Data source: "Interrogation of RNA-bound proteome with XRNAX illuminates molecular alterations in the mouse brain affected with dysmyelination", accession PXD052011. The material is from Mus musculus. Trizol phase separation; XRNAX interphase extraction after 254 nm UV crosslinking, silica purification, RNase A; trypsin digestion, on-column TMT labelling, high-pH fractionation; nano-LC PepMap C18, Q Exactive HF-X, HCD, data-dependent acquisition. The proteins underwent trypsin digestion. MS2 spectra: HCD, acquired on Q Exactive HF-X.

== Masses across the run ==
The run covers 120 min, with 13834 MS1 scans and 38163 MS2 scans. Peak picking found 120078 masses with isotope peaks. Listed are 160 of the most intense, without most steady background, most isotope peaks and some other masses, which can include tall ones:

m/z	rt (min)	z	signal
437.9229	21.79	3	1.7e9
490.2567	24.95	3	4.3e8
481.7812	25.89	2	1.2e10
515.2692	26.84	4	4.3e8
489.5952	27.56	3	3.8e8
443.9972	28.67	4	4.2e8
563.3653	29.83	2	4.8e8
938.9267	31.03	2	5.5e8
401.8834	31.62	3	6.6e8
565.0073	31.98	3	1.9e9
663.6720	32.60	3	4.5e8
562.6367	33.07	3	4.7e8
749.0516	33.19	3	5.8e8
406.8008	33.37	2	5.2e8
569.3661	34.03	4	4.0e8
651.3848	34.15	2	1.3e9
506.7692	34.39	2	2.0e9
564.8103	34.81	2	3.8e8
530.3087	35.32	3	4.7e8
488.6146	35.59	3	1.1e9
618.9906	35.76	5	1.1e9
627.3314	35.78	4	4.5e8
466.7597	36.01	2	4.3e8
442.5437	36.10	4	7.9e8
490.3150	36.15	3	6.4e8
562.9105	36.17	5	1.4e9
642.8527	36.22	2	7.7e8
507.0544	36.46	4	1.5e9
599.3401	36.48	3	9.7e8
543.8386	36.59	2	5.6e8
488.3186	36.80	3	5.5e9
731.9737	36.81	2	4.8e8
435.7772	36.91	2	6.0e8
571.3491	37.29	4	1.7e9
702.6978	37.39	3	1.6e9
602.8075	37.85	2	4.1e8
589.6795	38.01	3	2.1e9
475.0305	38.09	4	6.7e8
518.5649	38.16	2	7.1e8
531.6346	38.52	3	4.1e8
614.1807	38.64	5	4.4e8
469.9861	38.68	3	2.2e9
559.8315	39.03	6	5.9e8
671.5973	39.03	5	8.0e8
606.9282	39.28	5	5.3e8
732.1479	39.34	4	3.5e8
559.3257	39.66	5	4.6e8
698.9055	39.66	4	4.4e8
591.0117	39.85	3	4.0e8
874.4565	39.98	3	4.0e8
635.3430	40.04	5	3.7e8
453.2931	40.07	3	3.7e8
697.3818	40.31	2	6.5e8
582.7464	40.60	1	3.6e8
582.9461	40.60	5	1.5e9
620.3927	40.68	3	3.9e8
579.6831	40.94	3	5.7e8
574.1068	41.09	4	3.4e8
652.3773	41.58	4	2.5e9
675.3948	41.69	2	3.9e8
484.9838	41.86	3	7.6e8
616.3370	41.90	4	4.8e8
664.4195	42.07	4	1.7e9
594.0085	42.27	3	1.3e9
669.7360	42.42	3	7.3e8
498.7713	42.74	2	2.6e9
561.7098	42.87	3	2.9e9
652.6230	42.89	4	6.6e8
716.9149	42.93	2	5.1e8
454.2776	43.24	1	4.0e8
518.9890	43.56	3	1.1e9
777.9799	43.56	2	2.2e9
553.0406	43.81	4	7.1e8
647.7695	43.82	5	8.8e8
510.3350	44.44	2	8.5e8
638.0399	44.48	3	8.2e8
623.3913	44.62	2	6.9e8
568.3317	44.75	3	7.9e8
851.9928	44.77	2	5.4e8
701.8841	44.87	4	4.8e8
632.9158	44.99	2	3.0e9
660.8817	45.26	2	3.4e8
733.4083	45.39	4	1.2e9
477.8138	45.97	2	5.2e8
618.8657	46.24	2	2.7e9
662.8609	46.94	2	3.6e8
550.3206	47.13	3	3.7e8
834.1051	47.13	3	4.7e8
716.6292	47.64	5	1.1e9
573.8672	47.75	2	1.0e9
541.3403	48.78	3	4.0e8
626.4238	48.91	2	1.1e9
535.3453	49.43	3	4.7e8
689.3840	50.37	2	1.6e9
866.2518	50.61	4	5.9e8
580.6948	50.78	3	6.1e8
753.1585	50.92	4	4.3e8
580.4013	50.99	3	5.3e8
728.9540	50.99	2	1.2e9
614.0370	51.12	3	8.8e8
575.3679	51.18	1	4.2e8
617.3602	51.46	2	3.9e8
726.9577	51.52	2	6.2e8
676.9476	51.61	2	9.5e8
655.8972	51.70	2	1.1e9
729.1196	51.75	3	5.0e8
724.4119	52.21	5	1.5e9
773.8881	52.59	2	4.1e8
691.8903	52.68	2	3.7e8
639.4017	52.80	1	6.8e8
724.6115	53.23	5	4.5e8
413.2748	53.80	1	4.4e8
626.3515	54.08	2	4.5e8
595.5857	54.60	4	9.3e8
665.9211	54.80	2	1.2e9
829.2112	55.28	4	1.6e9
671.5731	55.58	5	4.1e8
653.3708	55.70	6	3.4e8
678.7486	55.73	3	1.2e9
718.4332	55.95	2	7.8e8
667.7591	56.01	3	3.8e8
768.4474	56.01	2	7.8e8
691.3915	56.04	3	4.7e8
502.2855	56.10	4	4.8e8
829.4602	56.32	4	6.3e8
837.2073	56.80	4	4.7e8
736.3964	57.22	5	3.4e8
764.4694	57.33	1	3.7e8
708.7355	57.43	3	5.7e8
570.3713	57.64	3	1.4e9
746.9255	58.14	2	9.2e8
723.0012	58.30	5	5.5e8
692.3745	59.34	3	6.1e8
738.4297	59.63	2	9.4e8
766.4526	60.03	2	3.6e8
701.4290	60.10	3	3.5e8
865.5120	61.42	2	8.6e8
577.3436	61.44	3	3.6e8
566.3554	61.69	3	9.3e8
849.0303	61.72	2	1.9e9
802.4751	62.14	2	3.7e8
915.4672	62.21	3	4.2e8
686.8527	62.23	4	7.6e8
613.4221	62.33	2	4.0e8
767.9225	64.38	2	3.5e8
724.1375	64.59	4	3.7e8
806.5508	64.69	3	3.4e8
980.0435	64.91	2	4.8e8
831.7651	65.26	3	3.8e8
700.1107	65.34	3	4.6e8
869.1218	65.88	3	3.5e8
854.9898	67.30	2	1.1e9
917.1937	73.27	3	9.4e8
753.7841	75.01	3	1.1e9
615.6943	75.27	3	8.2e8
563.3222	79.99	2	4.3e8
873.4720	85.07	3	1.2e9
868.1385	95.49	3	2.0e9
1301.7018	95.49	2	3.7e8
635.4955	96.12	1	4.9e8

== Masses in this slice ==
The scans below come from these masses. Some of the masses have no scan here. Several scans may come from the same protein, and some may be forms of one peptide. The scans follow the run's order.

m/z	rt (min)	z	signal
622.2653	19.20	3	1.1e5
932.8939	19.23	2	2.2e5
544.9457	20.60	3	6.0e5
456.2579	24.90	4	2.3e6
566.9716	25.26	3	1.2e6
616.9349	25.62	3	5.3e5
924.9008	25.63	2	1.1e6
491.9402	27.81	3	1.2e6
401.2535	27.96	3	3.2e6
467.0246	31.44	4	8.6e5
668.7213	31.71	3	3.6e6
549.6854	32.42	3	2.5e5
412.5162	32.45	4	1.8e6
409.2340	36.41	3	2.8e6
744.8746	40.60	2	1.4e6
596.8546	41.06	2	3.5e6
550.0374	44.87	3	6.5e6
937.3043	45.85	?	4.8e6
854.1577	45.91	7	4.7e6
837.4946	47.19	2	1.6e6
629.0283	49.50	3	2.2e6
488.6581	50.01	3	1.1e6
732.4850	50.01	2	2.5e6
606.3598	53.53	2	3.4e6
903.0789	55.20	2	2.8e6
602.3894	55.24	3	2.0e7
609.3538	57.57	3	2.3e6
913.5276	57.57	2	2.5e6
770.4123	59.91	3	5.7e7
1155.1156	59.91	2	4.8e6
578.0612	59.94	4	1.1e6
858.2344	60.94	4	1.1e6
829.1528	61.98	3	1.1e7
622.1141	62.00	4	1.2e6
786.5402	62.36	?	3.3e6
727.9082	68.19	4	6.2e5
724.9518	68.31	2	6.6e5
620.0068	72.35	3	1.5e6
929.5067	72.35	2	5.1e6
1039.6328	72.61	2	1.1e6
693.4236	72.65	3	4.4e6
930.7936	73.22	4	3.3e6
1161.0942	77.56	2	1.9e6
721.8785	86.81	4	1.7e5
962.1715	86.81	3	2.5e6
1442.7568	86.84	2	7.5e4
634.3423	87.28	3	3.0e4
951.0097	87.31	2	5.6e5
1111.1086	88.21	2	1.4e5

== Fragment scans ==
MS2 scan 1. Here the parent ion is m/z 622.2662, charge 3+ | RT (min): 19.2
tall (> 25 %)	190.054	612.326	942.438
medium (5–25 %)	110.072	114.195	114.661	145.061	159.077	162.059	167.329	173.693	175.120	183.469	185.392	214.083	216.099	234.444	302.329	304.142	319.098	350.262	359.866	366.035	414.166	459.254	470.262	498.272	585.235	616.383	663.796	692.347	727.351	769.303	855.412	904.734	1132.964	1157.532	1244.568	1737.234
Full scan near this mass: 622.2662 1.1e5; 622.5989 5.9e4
Assignments:
110.07 → imm(H)
145.06 → internal-SG
159.08 → internal-AS
162.06 → a1
175.12 → y1
190.05 → b1
216.10 → internal-SQ
319.10 → b2
612.33 → y6
727.35 → y7
855.41 → y8
942.44 → y9
1157.53 → y11
1244.57 → y12
Peptide matches:
- [Acetyl]-M[Oxidation]EASGSSSQSQDSGGVHR (secure)
Protein: Transmembrane protein 40 (Tmem40, Q4FJU9)

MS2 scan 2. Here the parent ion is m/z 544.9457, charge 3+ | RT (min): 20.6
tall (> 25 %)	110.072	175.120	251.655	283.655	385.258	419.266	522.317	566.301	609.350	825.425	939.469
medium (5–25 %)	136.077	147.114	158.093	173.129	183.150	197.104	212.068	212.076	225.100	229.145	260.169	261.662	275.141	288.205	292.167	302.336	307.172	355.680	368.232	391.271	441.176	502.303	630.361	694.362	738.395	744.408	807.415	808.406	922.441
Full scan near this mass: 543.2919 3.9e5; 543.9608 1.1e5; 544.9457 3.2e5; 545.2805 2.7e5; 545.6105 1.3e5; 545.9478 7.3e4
Assignments:
110.07 → imm(H)
158.09 → y1-NH3
175.12 → y1
197.10 → internal-SH-CO
225.10 → internal-SH
261.66 → y4(2+)
288.21 → y2
368.23 → y3-NH3
385.26 → y3
441.18 → internal-SESH
522.32 → y4
566.30 → b2
609.35 → y5
630.36 → b3-CH4SO
694.36 → b3
738.40 → y6
807.42 → y7-H2O
808.41 → b4
825.43 → y7
922.44 → y8-NH3
939.47 → y8
Peptide matches:
- [TMTpro]-NM[Oxidation]QNSESHPLR (secure)
Protein: Receptor-type tyrosine-protein phosphatase eta (Ptprj, Q64455)

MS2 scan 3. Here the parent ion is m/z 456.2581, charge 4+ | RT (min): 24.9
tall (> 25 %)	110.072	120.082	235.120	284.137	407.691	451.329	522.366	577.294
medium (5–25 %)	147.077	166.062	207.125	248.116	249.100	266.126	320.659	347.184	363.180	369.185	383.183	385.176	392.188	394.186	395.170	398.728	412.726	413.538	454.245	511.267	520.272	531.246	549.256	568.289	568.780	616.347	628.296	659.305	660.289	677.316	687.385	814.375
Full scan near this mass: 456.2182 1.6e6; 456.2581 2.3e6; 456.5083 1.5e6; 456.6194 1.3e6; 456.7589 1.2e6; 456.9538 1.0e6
Assignments:
110.07 → imm(H)
120.08 → imm(F)
347.18 → b7(3+)
412.73 → b5(2+)
451.33 → y1
454.25 → b6-H2O(2+)
511.27 → b7-H2O(2+)
520.27 → b7(2+)
522.37 → y2
568.29 → b8-H2O(2+)
568.78 → b8-NH3(2+)
577.29 → b8(2+)
616.35 → b3
687.39 → b4
Peptide matches:
- [TMTpro]-SSHAHTNNFAK[TMTpro] (secure)
Protein: Disintegrin and metalloproteinase domain-containing protein 23 (Adam23, Q9R1V7)

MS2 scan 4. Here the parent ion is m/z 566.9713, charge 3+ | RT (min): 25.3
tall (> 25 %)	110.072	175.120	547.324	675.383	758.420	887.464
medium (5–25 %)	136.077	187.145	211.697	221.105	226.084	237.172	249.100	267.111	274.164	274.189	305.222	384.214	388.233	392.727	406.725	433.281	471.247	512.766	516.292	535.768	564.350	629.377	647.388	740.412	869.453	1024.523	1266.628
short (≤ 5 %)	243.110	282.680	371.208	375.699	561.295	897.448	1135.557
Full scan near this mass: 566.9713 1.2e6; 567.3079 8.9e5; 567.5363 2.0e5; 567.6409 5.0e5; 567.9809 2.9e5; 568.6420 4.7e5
Assignments:
110.07 → imm(H)
175.12 → y1
243.11 → internal-NQ
249.10 → internal-HE-H2O
267.11 → internal-HE
274.19 → y2
371.21 → y3-NH3
388.23 → y3
406.73 → b4(2+)
433.28 → b1
471.25 → b5(2+)
512.77 → y8(2+)
516.29 → y4
535.77 → b6(2+)
547.32 → b2
561.30 → precursor-NH3(3+)
629.38 → y5
647.39 → a3
675.38 → b3
740.41 → y6-H2O
758.42 → y6
869.45 → y7-H2O
887.46 → y7
1024.52 → y8
1135.56 → y9-NH3
1266.63 → y10
Peptide matches:
- [TMTpro]-QNQHEELQNVR (secure)
Protein: Atlastin-2 (Atl2, Q6PA06)

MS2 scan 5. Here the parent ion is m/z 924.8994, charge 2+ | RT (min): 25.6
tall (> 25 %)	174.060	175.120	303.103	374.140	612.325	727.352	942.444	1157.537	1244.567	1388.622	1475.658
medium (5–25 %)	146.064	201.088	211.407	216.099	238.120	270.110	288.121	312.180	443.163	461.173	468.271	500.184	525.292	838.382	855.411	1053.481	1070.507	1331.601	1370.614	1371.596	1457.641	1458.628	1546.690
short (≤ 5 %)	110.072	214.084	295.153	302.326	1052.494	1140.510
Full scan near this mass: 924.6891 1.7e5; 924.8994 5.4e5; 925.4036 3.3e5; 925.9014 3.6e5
Against scan 1, this peptide measures about 15.99 Da lighter. The peaks in common include that scan's y1, y6, y7, y8, y9, y11 and y12. Moved by the same mass: that scan's b1 to 174.06, b2 to 303.10.
Assignments:
110.07 → imm(H)
146.06 → a1
174.06 → b1
175.12 → y1
201.09 → internal-EA
216.10 → internal-SQ
270.11 → internal-EAS-H2O
288.12 → internal-EAS
295.15 → y2-NH3
303.10 → b2
312.18 → y2
374.14 → b3
443.16 → b4-H2O
461.17 → b4
468.27 → y4
500.18 → b5-H2O
525.29 → y5
612.33 → y6
727.35 → y7
855.41 → y8
942.44 → y9
1052.49 → y10-H2O
1053.48 → y10-NH3
1070.51 → y10
1140.51 → y11-NH3
1157.54 → y11
1244.57 → y12
1331.60 → y13
1370.61 → y14-H2O
1371.60 → y14-NH3
1388.62 → y14
1457.64 → y15-H2O
1458.63 → y15-NH3
1475.66 → y15
1546.69 → y16
Peptide matches:
- [Acetyl]-MEASGSSSQSQDSGGVHR (secure)
Protein: Transmembrane protein 40 (Tmem40, Q4FJU9)

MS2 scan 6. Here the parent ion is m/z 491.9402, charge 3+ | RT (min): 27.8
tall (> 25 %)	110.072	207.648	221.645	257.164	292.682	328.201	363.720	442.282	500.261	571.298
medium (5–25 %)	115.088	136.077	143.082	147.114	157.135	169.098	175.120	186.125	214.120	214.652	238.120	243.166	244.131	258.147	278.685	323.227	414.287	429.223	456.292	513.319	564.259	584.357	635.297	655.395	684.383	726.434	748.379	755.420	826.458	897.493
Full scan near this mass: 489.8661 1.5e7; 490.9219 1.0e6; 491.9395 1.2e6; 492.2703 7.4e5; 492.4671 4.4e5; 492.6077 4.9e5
Assignments:
110.07 → imm(H)
115.09 → internal-AA-CO
143.08 → internal-AA
175.12 → y1
214.12 → internal-AAA
221.65 → b1(2+)
257.16 → b2(2+)
292.68 → b3(2+)
328.20 → b4(2+)
363.72 → b5(2+)
414.29 → a1
442.28 → b1
513.32 → b2
564.26 → y5
584.36 → b3
635.30 → y6
655.40 → b4
726.43 → b5
748.38 → y7
Peptide matches:
- [TMTpro]-HAAAALAAM[Oxidation]NGR (secure)
Protein: Cytotoxic granule associated RNA binding protein TIA1 (Tia1, P52912)

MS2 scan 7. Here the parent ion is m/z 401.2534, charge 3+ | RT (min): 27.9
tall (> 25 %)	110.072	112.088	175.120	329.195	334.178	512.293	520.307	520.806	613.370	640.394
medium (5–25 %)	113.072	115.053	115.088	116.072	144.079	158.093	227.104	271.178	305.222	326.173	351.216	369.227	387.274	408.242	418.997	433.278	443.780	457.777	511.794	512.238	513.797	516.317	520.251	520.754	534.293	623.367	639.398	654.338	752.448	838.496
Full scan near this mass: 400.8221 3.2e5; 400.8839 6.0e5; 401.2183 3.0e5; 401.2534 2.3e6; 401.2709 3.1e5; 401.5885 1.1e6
Assignments:
112.09 → imm(R-NH3)
158.09 → y1-NH3
175.12 → y1
271.18 → y2-NH3
326.17 → internal-PEV
387.27 → y3
408.24 → b4(2+)
433.28 → b1
457.78 → b5(2+)
516.32 → y4
613.37 → y5
752.45 → y6-NH3
Peptide matches:
- [TMTpro]-QRPEVLR (secure)
Protein: Bromodomain and WD repeat-containing protein 1 (Brwd1, Q921C3)

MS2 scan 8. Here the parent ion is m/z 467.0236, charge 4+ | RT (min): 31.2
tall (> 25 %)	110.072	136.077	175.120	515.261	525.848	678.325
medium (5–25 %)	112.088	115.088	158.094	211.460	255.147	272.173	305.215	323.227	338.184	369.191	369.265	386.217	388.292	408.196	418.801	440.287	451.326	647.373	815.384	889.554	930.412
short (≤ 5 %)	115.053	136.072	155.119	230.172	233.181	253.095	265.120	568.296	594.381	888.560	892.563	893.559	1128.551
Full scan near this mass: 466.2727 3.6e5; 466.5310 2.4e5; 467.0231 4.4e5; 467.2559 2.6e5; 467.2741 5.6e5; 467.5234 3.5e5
Assignments:
110.07 → imm(H)
112.09 → imm(R-NH3)
136.08 → imm(Y)
158.09 → y1-NH3
175.12 → y1
253.10 → internal-DH
255.15 → y2-NH3
272.17 → y2
305.22 → intact tag
369.19 → y3-NH3
369.27 → b1(2+)
386.22 → y3
408.20 → y6(2+)
418.80 → b2(2+)
515.26 → y4
525.85 → b4(2+)
594.38 → b5(2+)
678.33 → y5
815.38 → y6
930.41 → y7
1128.55 → y9
Peptide matches:
- [TMTpro]-K[TMTpro]VVDHYENPR (secure)
Protein: Iron-sulfur cluster assembly enzyme ISCU (Iscu, Q9D7P6)

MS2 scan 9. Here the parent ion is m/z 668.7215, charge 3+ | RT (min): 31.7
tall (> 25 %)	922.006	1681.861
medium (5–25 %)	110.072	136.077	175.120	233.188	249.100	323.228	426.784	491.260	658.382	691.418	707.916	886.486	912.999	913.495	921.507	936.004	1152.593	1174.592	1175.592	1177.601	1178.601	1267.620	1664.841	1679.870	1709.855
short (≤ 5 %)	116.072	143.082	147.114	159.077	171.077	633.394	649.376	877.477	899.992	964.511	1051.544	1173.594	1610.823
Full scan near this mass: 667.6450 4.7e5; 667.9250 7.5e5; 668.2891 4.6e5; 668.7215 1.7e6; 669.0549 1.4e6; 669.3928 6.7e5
Assignments:
175.12 → y1
491.26 → y4
649.38 → b7-H2O(2+)
658.38 → b7(2+)
707.92 → b8(2+)
877.48 → y8
964.51 → y9
1051.54 → y10
1152.59 → y11
1267.62 → y12
Peptide matches:
- [TMTpro]-K[TMTpro]DTSSSTVVSTQR (secure)
Protein: Cytotoxic granule associated RNA binding protein TIA1 (Tia1, P52912)

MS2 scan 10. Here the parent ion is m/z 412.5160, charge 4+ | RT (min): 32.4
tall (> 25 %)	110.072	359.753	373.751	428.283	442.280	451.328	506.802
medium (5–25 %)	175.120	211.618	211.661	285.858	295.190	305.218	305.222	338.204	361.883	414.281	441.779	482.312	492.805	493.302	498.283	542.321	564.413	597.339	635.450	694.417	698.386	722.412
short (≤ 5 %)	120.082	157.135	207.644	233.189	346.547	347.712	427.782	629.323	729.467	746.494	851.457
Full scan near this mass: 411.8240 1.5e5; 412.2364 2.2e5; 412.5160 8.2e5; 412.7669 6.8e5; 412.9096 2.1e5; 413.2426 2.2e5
Assignments:
110.07 → imm(H)
295.19 → b5(3+)
305.22 → intact tag
338.20 → b6(3+)
361.88 → b7(3+)
373.75 → b4(2+)
442.28 → b5(2+)
451.33 → y1
506.80 → b6(2+)
542.32 → b7(2+)
564.41 → y2
635.45 → y3
729.47 → b4-NH3
746.49 → b4
Peptide matches:
- [TMTpro]-RITAHEALK[TMTpro] (probable)
Protein: Calcium/calmodulin-dependent protein kinase type II subunit beta (Camk2b, P28652)

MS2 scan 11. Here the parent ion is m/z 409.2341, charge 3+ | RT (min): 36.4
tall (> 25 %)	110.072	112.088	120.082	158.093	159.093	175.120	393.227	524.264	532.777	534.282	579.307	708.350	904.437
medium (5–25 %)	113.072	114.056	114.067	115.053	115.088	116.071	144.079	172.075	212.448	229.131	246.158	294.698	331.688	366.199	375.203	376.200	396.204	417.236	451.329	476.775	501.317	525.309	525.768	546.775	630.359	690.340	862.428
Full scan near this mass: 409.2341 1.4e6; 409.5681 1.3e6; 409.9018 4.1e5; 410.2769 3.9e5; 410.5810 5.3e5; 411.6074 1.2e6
Assignments:
112.09 → imm(R-NH3)
120.08 → imm(F)
158.09 → y1-NH3
159.09 → imm(W)
175.12 → y1
229.13 → y2-NH3
246.16 → y2
376.20 → y3-NH3
393.23 → y3
417.24 → b4(2+)
501.32 → b2-NH3
579.31 → y4
630.36 → b3-NH3
690.34 → y5-H2O
708.35 → y5
Peptide matches:
- [TMTpro]-GREWFAR (secure)
Protein: Uncharacterized protein KIAA0513 (Kiaa0513, Q8R0A7)

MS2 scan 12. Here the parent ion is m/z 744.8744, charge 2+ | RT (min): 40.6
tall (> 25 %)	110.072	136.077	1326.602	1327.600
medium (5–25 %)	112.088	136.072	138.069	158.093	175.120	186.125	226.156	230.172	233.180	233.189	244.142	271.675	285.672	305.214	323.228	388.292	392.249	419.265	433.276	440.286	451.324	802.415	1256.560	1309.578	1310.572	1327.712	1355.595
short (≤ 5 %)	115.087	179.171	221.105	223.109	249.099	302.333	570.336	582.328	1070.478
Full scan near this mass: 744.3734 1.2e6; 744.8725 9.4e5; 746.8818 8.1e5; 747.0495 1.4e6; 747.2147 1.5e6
Assignments: none
Peptide matches: no reliable match

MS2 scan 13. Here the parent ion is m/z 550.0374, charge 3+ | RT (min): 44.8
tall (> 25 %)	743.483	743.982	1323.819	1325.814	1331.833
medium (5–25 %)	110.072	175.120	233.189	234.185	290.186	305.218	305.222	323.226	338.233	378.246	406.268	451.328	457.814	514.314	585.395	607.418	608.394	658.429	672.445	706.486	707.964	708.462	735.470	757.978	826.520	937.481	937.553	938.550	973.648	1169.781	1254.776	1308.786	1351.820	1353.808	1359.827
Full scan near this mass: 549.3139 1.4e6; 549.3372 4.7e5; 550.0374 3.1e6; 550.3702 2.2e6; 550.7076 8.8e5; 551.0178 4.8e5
Assignments:
305.22 → intact tag
338.23 → b3(2+)
378.25 → b4-NH3(2+)
406.27 → b1
451.33 → y1
607.42 → y3
658.43 → b3-NH3
706.49 → y4
826.52 → b5-NH3
973.65 → y7
Peptide matches:
- [TMTpro]-TLRPAVVGVK[TMTpro] (secure)
Protein: Voltage-dependent calcium channel subunit alpha-2/delta-2 (Cacna2d2, Q6PHS9)

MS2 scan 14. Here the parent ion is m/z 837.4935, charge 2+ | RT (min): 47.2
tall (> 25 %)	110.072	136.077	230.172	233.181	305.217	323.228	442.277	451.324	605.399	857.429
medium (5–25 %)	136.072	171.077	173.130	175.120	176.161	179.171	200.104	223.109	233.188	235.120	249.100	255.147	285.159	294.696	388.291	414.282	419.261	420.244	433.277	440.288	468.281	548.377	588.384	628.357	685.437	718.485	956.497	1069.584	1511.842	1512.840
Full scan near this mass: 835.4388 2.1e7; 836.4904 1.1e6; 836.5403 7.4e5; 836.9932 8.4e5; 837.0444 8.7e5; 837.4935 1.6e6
Assignments:
110.07 → imm(H)
305.22 → intact tag
414.28 → a1
442.28 → b1
451.32 → y1
548.38 → y2
605.40 → y3
628.36 → b2
718.49 → y4
857.43 → b5
956.50 → b6
1069.58 → b7
Peptide matches:
- [TMTpro]-HWGGN[Deamidated]VLGPK[TMTpro] (probable)
Protein: Large ribosomal subunit protein eL8 (Rpl7a, P12970)

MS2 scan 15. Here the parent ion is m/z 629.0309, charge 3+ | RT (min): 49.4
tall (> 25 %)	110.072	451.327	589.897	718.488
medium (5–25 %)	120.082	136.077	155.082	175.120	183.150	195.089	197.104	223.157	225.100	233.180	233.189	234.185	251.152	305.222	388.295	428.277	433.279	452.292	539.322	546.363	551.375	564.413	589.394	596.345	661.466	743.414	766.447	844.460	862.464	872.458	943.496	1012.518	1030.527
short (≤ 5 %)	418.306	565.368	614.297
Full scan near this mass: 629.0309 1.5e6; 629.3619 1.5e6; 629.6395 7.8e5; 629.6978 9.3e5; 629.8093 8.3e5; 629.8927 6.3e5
Assignments:
110.07 → imm(H)
120.08 → imm(F)
155.08 → internal-GP
195.09 → internal-HG
197.10 → internal-SH-CO
225.10 → internal-SH
428.28 → y5(2+)
451.33 → y1
452.29 → b1
539.32 → b2
564.41 → y2
596.35 → b3
661.47 → y3
718.49 → y4
743.41 → b4
844.46 → a5
872.46 → b5
943.50 → b6
1012.52 → b7-H2O
1030.53 → b7
Peptide matches:
- [TMTpro]-FSGFEASHGPIK[TMTpro] (secure)
Protein: Receptor-type tyrosine-protein phosphatase eta (Ptprj, Q64455)

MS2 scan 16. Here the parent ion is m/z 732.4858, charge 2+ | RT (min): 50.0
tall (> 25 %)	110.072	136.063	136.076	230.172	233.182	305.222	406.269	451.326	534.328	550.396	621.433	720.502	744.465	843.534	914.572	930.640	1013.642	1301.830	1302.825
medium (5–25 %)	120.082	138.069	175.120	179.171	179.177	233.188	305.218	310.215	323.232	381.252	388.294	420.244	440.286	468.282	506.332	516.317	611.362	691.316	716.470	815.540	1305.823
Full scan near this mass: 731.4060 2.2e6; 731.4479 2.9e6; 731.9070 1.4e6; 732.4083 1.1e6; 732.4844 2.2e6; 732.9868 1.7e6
Assignments:
305.22 → intact tag
310.22 → internal-PLV
381.25 → internal-PLVA
406.27 → b1
451.33 → y1
506.33 → a2
516.32 → b2-H2O
534.33 → b2
550.40 → y2
621.43 → y3
716.47 → a4
720.50 → y4
744.47 → b4
815.54 → a5
843.53 → b5
914.57 → b6
930.64 → y6
1013.64 → b7
Peptide matches:
- [TMTpro]-TQPLVAVK[TMTpro] (secure)
Protein: Sodium/potassium-transporting ATPase subunit beta-2 (Atp1b2, P14231)

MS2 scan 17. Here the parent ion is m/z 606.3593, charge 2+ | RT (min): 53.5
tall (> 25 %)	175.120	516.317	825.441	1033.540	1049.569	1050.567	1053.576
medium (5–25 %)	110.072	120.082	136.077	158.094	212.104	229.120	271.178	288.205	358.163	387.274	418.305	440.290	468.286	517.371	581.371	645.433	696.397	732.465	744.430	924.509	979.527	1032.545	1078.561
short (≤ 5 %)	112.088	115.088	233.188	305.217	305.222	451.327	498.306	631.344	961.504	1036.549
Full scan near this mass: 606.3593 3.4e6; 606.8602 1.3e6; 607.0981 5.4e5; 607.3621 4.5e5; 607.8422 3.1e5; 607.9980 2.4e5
Assignments:
112.09 → imm(R-NH3)
136.08 → imm(Y)
158.09 → y1-NH3
175.12 → y1
229.12 → internal-ID
271.18 → y2-NH3
288.21 → y2
305.22 → intact tag
358.16 → internal-IDE
387.27 → y3
440.29 → a1
468.29 → b1
498.31 → y4-H2O
516.32 → y4
581.37 → b2
631.34 → y5
696.40 → b3
744.43 → y6
825.44 → b4
924.51 → b5
Peptide matches:
- [TMTpro]-YIDEVIR (secure)
Protein: Voltage-dependent calcium channel subunit alpha-2/delta-2 (Cacna2d2, Q6PHS9)

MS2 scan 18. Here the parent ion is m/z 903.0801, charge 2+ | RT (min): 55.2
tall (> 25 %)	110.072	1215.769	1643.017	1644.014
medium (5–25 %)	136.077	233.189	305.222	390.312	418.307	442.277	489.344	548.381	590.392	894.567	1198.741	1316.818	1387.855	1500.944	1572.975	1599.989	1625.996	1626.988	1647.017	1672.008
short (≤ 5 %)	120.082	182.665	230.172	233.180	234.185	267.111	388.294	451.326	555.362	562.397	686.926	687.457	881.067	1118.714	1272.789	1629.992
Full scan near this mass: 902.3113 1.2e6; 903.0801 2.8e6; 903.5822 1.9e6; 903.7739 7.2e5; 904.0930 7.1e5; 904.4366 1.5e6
Assignments:
390.31 → a1
418.31 → b1
451.33 → y1
489.34 → b2
548.38 → y2
562.40 → a3
590.39 → b3
687.46 → y3-NH3
894.57 → precursor-NH3(2+)
1118.71 → y7
1198.74 → y8-NH3
1215.77 → y8
1316.82 → y9
1387.86 → y10
Peptide matches:
- [TMTpro]-LATPGLMIRPK[TMTpro] (secure)
Protein: Sodium/potassium-transporting ATPase subunit beta-2 (Atp1b2, P14231)

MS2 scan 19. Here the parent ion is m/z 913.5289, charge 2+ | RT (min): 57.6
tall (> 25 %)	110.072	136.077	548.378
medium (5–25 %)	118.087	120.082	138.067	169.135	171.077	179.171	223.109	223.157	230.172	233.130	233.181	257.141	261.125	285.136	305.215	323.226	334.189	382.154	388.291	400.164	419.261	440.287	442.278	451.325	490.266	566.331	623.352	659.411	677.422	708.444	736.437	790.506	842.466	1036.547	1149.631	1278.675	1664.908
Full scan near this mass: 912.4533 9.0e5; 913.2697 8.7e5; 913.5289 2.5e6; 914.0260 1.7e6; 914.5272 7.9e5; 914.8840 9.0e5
Assignments:
120.08 → imm(F)
305.22 → intact tag
419.26 → b1
451.33 → y1
548.38 → y2
566.33 → b2
623.35 → b3
659.41 → y3-H2O
677.42 → y3
708.44 → a4
736.44 → b4
790.51 → y4
1036.55 → b7
1149.63 → b8
1278.68 → b9
Peptide matches:
- [TMTpro]-NFGIGQDIQ[Deamidated]PK[TMTpro] (secure)
Protein: Large ribosomal subunit protein eL8 (Rpl7a, P12970)

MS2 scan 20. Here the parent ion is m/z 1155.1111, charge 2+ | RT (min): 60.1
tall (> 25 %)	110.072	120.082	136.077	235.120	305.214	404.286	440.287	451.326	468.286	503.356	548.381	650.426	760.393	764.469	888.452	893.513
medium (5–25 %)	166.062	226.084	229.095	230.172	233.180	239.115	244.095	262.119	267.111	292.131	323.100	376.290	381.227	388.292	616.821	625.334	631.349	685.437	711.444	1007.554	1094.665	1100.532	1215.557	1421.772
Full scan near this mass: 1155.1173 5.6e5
Assignments:
136.08 → imm(Y)
440.29 → a1
451.33 → y1
468.29 → b1
548.38 → y2
631.35 → b2
711.44 → y3
760.39 → b3
888.45 → b4
1094.67 → y7
1100.53 → b6
1215.56 → b7
1421.77 → y10
Peptide matches:
- [TMTpro]-YYEQPDN[Deamidated]GVLNYPK[TMTpro] (secure)
Protein: Sodium/potassium-transporting ATPase subunit beta-2 (Atp1b2, P14231)

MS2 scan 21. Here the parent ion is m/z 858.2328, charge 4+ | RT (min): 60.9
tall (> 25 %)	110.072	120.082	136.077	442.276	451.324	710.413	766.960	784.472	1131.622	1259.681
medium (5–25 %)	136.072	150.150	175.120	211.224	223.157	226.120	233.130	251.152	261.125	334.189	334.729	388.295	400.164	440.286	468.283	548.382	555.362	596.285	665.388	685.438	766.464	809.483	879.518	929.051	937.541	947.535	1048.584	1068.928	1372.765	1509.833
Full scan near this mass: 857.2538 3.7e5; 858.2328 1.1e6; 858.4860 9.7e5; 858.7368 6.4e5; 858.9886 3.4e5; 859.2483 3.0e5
Assignments:
110.07 → imm(H)
136.08 → imm(Y)
175.12 → y1
223.16 → internal-HI-CO
226.12 → internal-PQ
233.13 → internal-YP-CO
251.15 → internal-HI
261.13 → internal-YP
440.29 → a1
468.28 → b1
665.39 → b11(3+)
710.41 → b3
766.46 → y7-H2O
766.96 → b7(2+)
784.47 → y7
809.48 → b4
879.52 → b9(2+)
929.05 → b10(2+)
937.54 → b5
947.54 → y8
1048.58 → y9
1131.62 → y10-CH4SO
1259.68 → y11-CH4SO
1372.77 → y12-CH4SO
1509.83 → y13-CH4SO
Peptide matches:
- [TMTpro]-YLEVQYK[TMTpro]PQVHIQM[Oxidation]TYPLQGLTR (secure)
Protein: Cell adhesion molecule 1 (Cadm1, Q8R5M8)

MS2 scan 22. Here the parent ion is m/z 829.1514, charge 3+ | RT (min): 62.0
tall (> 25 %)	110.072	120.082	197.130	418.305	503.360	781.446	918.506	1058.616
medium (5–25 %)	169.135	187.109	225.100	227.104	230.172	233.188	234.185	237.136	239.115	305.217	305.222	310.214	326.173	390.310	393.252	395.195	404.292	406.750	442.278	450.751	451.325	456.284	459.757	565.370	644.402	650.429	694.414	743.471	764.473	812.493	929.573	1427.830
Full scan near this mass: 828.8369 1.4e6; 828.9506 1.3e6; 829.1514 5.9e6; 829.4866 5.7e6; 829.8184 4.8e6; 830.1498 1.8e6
Assignments:
110.07 → imm(H)
169.14 → internal-PV-CO
187.11 → internal-VS
197.13 → internal-PV
225.10 → internal-HS
227.10 → internal-PE
237.14 → internal-VH
305.22 → intact tag
310.21 → internal-PVL
326.17 → internal-PEV
390.31 → a1
418.31 → b1
450.75 → y5-H2O(2+)
451.33 → y1
459.76 → y5(2+)
565.37 → y2
644.40 → b3
694.41 → y3
743.47 → b4
781.45 → y4
812.49 → b5-H2O
918.51 → y5
929.57 → b6
1058.62 → b7
1427.83 → y10
Peptide matches:
- [TMTpro]-LPEVSVEPVLTVHSENK[TMTpro] (secure)
Protein: Pinin (Pnn, O35691)

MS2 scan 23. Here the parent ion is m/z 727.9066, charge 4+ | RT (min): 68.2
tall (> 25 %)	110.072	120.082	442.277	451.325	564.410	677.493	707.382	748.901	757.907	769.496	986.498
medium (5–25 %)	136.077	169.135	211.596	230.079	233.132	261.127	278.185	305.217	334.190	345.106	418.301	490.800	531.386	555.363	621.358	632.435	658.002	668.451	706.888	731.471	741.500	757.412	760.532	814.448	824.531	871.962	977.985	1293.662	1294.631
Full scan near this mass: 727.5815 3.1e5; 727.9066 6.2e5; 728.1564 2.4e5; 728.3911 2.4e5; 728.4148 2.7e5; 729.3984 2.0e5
Assignments:
110.07 → imm(H)
120.08 → imm(F)
230.08 → internal-DN
233.13 → internal-IM[Oxidation]-CO
261.13 → internal-IM[Oxidation]
305.22 → intact tag
345.11 → internal-DND
418.30 → b1
451.33 → y1
490.80 → b6(2+)
531.39 → b2
564.41 → y2
621.36 → b8(2+)
632.44 → b3
677.49 → y3
707.38 → b10(2+)
741.50 → a4
748.90 → b11-H2O(2+)
757.91 → b11(2+)
760.53 → y4-CH4SO
769.50 → b4
814.45 → b12(2+)
824.53 → y4
871.96 → b13(2+)
977.99 → b15-NH3(2+)
986.50 → b15(2+)
Peptide matches:
- [TMTpro]-IITHPNFNGN[Deamidated]TLDNDIM[Oxidation]LIK[TMTpro] (uncertain)
- [TMTpro]-IITHPNFN[Deamidated]GNTLDNDIM[Oxidation]LIK[TMTpro] (outside chance)
Protein: Trypsin (P00761, Sus scrofa), a common contaminant

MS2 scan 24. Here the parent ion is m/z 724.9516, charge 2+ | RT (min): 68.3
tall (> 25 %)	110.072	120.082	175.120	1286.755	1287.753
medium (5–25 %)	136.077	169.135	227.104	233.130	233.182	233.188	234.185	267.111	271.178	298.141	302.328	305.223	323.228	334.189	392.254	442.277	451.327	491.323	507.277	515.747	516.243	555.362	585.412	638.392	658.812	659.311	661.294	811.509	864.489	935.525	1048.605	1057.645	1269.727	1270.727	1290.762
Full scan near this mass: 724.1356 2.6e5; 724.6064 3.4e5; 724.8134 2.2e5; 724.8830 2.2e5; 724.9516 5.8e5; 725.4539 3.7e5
Assignments:
120.08 → imm(F)
175.12 → y1
271.18 → y2-NH3
298.14 → internal-PEA
392.25 → b1
491.32 → b2
585.41 → y5
638.39 → b3
811.51 → y7
864.49 → b5
935.53 → b6
1048.61 → b7
1057.65 → y9
Peptide matches:
- [TMTpro]-SVFPEAIIIR (secure)
Protein: NADH dehydrogenase [ubiquinone] 1 alpha subcomplex subunit 9, mitochondrial (Ndufa9, Q9DC69)

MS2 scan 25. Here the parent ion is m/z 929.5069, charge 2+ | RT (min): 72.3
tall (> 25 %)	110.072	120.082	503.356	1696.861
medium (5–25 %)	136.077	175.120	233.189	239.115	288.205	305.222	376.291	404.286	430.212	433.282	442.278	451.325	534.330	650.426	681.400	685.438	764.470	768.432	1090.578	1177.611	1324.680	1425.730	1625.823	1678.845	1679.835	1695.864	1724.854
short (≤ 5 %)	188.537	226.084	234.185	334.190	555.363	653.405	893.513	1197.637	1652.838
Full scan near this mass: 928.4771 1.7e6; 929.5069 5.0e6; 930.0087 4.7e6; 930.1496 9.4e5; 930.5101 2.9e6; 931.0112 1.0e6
Assignments:
120.08 → imm(F)
175.12 → y1
288.21 → y2
430.21 → internal-PFGQ
534.33 → b2
653.41 → a3
681.40 → b3
768.43 → b4
1090.58 → y9
1177.61 → y10
1197.64 → b8
1324.68 → y11
1425.73 → y12
Peptide matches:
- [TMTpro]-QTFSPFGQIMEIR (secure)
Protein: Cytotoxic granule associated RNA binding protein TIA1 (Tia1, P52912) (or a close relative)

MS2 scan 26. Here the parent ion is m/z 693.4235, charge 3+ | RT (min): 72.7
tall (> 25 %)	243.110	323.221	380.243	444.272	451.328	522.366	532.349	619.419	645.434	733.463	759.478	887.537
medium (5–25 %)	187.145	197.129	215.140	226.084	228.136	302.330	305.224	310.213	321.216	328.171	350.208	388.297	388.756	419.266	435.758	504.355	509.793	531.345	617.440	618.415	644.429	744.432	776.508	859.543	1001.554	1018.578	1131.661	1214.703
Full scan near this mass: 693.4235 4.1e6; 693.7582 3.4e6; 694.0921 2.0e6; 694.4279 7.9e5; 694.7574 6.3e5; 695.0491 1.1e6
Assignments:
187.15 → internal-LT-CO
197.13 → internal-LT-H2O
215.14 → internal-LT
228.14 → internal-IN
243.11 → internal-NQ
310.21 → y3(2+)
419.27 → b1
451.33 → y1
504.36 → a2
522.37 → y2
532.35 → b2
617.44 → a3
619.42 → y3
645.43 → b3
733.46 → y4
759.48 → b4
859.54 → a5
887.54 → b5
1001.55 → b6-NH3
1018.58 → b6
1131.66 → b7
1214.70 → b8-H2O
Peptide matches:
- [TMTpro]-NLINQMLTINPAK[TMTpro] (secure)
Protein: Calcium/calmodulin-dependent protein kinase type II subunit beta (Camk2b, P28652) (or a close relative)

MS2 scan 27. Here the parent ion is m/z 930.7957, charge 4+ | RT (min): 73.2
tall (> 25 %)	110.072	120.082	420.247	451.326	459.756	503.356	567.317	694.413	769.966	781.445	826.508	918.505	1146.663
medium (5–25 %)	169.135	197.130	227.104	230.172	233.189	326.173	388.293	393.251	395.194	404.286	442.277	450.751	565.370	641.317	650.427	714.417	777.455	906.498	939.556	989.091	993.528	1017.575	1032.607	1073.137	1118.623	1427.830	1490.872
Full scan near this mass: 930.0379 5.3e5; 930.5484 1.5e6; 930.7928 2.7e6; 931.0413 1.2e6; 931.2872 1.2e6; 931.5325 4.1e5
Assignments:
110.07 → imm(H)
120.08 → imm(F)
169.14 → internal-PV-CO
197.13 → internal-PV
227.10 → internal-PE
326.17 → internal-PEV
420.25 → b1
450.75 → y5-H2O(2+)
451.33 → y1
459.76 → y5(2+)
565.37 → y2
567.32 → b2
641.32 → internal-PEVSVE
694.41 → y3
714.42 → y10(2+)
769.97 → b8(2+)
777.46 → b4
781.45 → y4
826.51 → b9(2+)
906.50 → b5
918.51 → y5
939.56 → b11(2+)
989.09 → b12(2+)
993.53 → b6
1017.58 → y6
1032.61 → b13(2+)
1073.14 → b14-H2O(2+)
1118.62 → y7
1146.66 → b15(2+)
1427.83 → y10
Peptide matches:
- [TMTpro]-DFPLESIK[TMTpro]LPEVSVEPVLTVHSENK[TMTpro] isolated at M+1 (secure)
Protein: Pinin (Pnn, O35691)

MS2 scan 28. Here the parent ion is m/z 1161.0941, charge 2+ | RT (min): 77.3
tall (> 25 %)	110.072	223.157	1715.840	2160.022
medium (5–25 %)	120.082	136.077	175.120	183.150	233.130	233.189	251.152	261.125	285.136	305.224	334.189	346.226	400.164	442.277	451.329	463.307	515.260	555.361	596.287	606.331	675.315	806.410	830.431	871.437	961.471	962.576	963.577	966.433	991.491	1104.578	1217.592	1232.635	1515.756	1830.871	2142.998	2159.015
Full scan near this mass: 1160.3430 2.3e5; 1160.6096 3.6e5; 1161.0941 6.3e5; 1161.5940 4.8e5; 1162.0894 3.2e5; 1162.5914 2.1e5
Assignments:
175.12 → y1
463.31 → a1
606.33 → b2
806.41 → b4
830.43 → y8
961.47 → y9
991.49 → b6
1104.58 → b7
1217.59 → y11
1232.64 → b8
1515.76 → y14
1715.84 → y16
1830.87 → y17
Peptide matches:
- [TMTpro]-WDAENAIQQMGGQWLGGR (secure)
Protein: Cytotoxic granule associated RNA binding protein TIA1 (Tia1, P52912)

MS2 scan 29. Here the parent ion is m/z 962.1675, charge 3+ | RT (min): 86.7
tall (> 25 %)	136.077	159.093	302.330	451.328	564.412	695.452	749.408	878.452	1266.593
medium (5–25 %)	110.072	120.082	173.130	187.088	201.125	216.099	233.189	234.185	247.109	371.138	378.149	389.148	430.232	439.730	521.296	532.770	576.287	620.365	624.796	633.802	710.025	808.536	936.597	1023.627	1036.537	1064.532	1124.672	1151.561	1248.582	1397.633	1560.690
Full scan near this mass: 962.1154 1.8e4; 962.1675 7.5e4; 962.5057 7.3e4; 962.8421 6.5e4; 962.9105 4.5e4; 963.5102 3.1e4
Assignments:
136.08 → imm(Y)
159.09 → imm(W)
173.13 → internal-TV-CO
201.13 → internal-TV
216.10 → internal-SQ
371.14 → internal-WSD-H2O
389.15 → internal-WSD
430.23 → internal-TSQL
451.33 → y1
521.30 → b2
564.41 → y2
620.37 → b3
695.45 → y3
749.41 → b4
808.54 → y4
878.45 → b5
936.60 → y5
1023.63 → y6
1036.54 → a6
1064.53 → b6
1124.67 → y7
1151.56 → b7
1248.58 → b8-H2O
1266.59 → b8
1397.63 → b9
1560.69 → b10
Peptide matches:
- [TMTpro]-SEVEEWSDMYTVTSQLMLK[TMTpro] (secure)
Protein: Cell adhesion molecule 1 (Cadm1, Q8R5M8)

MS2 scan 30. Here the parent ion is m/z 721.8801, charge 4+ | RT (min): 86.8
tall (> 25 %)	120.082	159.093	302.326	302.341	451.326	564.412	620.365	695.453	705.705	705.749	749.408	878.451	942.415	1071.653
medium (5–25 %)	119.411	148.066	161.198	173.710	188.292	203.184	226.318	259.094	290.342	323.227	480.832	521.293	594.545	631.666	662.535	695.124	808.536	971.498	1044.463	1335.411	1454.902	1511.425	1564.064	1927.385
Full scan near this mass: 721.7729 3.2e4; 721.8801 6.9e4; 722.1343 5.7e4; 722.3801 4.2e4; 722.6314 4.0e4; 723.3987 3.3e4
The same neutral mass as scan 29, at another charge and at about the same time. Shared peaks include scan 29's b2, b3, b4, b5, y1, y2, y3 and y4.
Assignments:
159.09 → imm(W)
259.09 → internal-EE
451.33 → y1
521.29 → b2
564.41 → y2
620.37 → b3
695.45 → y3
749.41 → b4
808.54 → y4
878.45 → b5
Peptide matches:
- [TMTpro]-SEVEEWSDMYTVTSQLMLK[TMTpro] (probable)
Protein: Cell adhesion molecule 1 (Cadm1, Q8R5M8)

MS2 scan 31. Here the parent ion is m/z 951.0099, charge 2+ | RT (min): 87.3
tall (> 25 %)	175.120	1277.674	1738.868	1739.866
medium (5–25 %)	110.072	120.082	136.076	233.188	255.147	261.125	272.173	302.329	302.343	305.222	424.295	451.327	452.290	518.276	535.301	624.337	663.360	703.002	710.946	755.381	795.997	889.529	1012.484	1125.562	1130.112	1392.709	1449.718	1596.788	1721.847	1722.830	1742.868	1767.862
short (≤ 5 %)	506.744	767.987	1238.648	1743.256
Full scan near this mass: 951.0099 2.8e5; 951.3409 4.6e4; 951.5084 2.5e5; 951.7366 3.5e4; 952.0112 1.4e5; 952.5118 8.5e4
Assignments:
120.08 → imm(F)
175.12 → y1
424.30 → a1
452.29 → b1
518.28 → y4-NH3
535.30 → y4
624.34 → b3
663.36 → y5
755.38 → b4
889.53 → y7
1012.48 → b6
1125.56 → b7
1238.65 → b8
1277.67 → y10
1392.71 → y11
1449.72 → y12
Peptide matches:
- [TMTpro]-FGDMQEIIQNFVR (secure)
Protein: Protein NDRG2 (Ndrg2, Q9QYG0)

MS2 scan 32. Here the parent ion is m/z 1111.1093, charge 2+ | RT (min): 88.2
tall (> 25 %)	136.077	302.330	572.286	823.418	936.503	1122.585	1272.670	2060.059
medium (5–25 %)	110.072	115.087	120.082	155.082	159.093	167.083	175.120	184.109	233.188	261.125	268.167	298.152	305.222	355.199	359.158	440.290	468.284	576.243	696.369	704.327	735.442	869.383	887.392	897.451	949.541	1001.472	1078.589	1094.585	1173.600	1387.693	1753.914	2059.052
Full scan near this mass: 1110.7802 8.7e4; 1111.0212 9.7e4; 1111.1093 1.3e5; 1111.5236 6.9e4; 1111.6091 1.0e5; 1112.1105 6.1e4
Assignments:
120.08 → imm(F)
136.08 → imm(Y)
175.12 → y1
268.17 → internal-GPI
440.29 → a1
468.28 → b1
572.29 → y4
735.44 → b4
897.45 → y7
949.54 → b6
1173.60 → y9
1272.67 → y10
1387.69 → y11
1753.91 → y15
Peptide matches:
- [TMTpro]-YGPIVDVYIPLDFYSR (secure)
Protein: Serine and arginine-rich splicing factor 12 (Srsf12, A3KG57)

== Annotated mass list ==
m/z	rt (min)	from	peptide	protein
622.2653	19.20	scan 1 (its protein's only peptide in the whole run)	[Acetyl]-M[Oxidation]EASGSSSQSQDSGGVHR	Tmem40 (rests on one peptide)
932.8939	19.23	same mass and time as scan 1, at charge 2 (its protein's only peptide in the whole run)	[Acetyl]-M[Oxidation]EASGSSSQSQDSGGVHR	Tmem40 (rests on one peptide)
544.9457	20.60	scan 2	[TMTpro]-NM[Oxidation]QNSESHPLR	Ptprj
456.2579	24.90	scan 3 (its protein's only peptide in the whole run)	[TMTpro]-SSHAHTNNFAK[TMTpro]	Adam23 (rests on one peptide)
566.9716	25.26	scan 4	[TMTpro]-QNQHEELQNVR	Atl2
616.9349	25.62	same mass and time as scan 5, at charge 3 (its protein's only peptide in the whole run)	[Acetyl]-MEASGSSSQSQDSGGVHR	Tmem40 (rests on one peptide)
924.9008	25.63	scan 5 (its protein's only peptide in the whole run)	[Acetyl]-MEASGSSSQSQDSGGVHR	Tmem40 (rests on one peptide)
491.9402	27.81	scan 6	[TMTpro]-HAAAALAAM[Oxidation]NGR	Tia1
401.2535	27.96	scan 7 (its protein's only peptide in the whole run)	[TMTpro]-QRPEVLR	Brwd1 (rests on one peptide)
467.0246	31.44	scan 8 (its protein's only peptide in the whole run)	[TMTpro]-K[TMTpro]VVDHYENPR	Iscu (rests on one peptide)
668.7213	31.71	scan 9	[TMTpro]-K[TMTpro]DTSSSTVVSTQR	Tia1
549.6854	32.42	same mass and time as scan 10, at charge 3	[TMTpro]-RITAHEALK[TMTpro]	Camk2b
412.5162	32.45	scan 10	[TMTpro]-RITAHEALK[TMTpro]	Camk2b
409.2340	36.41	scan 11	[TMTpro]-GREWFAR	Kiaa0513
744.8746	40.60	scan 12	unknown	-
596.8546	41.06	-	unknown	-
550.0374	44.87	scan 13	[TMTpro]-TLRPAVVGVK[TMTpro]	Cacna2d2
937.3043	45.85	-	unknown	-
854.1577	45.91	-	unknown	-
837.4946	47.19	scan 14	[TMTpro]-HWGGN[Deamidated]VLGPK[TMTpro]	Rpl7a
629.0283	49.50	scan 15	[TMTpro]-FSGFEASHGPIK[TMTpro]	Ptprj
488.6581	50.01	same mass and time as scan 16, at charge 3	[TMTpro]-TQPLVAVK[TMTpro]	Atp1b2
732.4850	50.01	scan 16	[TMTpro]-TQPLVAVK[TMTpro]	Atp1b2
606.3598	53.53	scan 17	[TMTpro]-YIDEVIR	Cacna2d2
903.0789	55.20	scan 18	[TMTpro]-LATPGLMIRPK[TMTpro]	Atp1b2
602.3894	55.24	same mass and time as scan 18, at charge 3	[TMTpro]-LATPGLMIRPK[TMTpro]	Atp1b2
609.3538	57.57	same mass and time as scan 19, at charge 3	[TMTpro]-NFGIGQDIQ[Deamidated]PK[TMTpro]	Rpl7a
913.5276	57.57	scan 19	[TMTpro]-NFGIGQDIQ[Deamidated]PK[TMTpro]	Rpl7a
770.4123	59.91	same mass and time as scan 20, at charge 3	[TMTpro]-YYEQPDN[Deamidated]GVLNYPK[TMTpro]	Atp1b2
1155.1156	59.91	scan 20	[TMTpro]-YYEQPDN[Deamidated]GVLNYPK[TMTpro]	Atp1b2
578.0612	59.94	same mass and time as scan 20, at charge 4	[TMTpro]-YYEQPDN[Deamidated]GVLNYPK[TMTpro]	Atp1b2
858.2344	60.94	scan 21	[TMTpro]-YLEVQYK[TMTpro]PQVHIQM[Oxidation]TYPLQGLTR	Cadm1
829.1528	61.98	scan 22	[TMTpro]-LPEVSVEPVLTVHSENK[TMTpro]	Pnn
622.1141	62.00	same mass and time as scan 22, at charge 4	[TMTpro]-LPEVSVEPVLTVHSENK[TMTpro]	Pnn
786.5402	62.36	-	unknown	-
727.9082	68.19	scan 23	[TMTpro]-IITHPNFNGN[Deamidated]TLDNDIM[Oxidation]LIK[TMTpro] (site uncertain)	Trypsin (P00761) of Sus scrofa, a contaminant
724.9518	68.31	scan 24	[TMTpro]-SVFPEAIIIR	Ndufa9
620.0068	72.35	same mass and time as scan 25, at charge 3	[TMTpro]-QTFSPFGQIMEIR	Tia1 (or a close relative)
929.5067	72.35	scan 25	[TMTpro]-QTFSPFGQIMEIR	Tia1 (or a close relative)
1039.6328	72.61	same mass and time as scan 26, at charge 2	[TMTpro]-NLINQMLTINPAK[TMTpro]	Camk2b (or a close relative)
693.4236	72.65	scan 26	[TMTpro]-NLINQMLTINPAK[TMTpro]	Camk2b (or a close relative)
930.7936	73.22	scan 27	[TMTpro]-DFPLESIK[TMTpro]LPEVSVEPVLTVHSENK[TMTpro] isolated at M+1	Pnn
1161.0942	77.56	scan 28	[TMTpro]-WDAENAIQQMGGQWLGGR	Tia1
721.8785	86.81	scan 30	[TMTpro]-SEVEEWSDMYTVTSQLMLK[TMTpro]	Cadm1
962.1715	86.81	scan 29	[TMTpro]-SEVEEWSDMYTVTSQLMLK[TMTpro]	Cadm1
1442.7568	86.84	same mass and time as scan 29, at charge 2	[TMTpro]-SEVEEWSDMYTVTSQLMLK[TMTpro]	Cadm1
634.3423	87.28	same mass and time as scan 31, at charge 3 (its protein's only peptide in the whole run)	[TMTpro]-FGDMQEIIQNFVR	Ndrg2 (rests on one peptide)
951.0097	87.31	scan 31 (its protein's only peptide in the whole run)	[TMTpro]-FGDMQEIIQNFVR	Ndrg2 (rests on one peptide)
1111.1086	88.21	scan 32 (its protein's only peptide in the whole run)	[TMTpro]-YGPIVDVYIPLDFYSR	Srsf12 (rests on one peptide)

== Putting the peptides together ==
- Scans 2 and 15: 2 peptides of Receptor-type tyrosine-protein phosphatase eta (Ptprj, Q64455). These scans cover residues 738-749 and 1087-1097 of its 1238 residues.
- Scans 6, 9, 25 and 28: 4 peptides of Cytotoxic granule associated RNA binding protein TIA1 (Tia1, P52912). These scans cover residues 58-69, 89-101, 158-175 and 232-244 of its 386 residues. 1 of the peptides could also come from a close relative.
- Scans 10 and 26: 2 peptides of Calcium/calmodulin-dependent protein kinase type II subunit beta (Camk2b, P28652). These scans cover residues 247-268 of its 542 residues. 1 of the peptides could also come from a close relative.
- Scans 13 and 17: 2 peptides of Voltage-dependent calcium channel subunit alpha-2/delta-2 (Cacna2d2, Q6PHS9). These scans cover residues 620-626 and 839-848 of its 1154 residues.
- Scans 14 and 19: 2 peptides of Large ribosomal subunit protein eL8 (Rpl7a, P12970). These scans cover residues 38-48 and 236-245 of its 266 residues.
- Scans 16, 18 and 20: 3 peptides of Sodium/potassium-transporting ATPase subunit beta-2 (Atp1b2, P14231). These scans cover residues 77-87, 134-147 and 240-247 of its 290 residues.
- Scans 21, 29 and 30: 2 peptides of Cell adhesion molecule 1 (Cadm1, Q8R5M8). These scans cover residues 193-211 and 239-261 of its 456 residues.
- Scans 22 and 27: 2 peptides of Pinin (Pnn, O35691). These scans cover residues 537-561 of its 725 residues.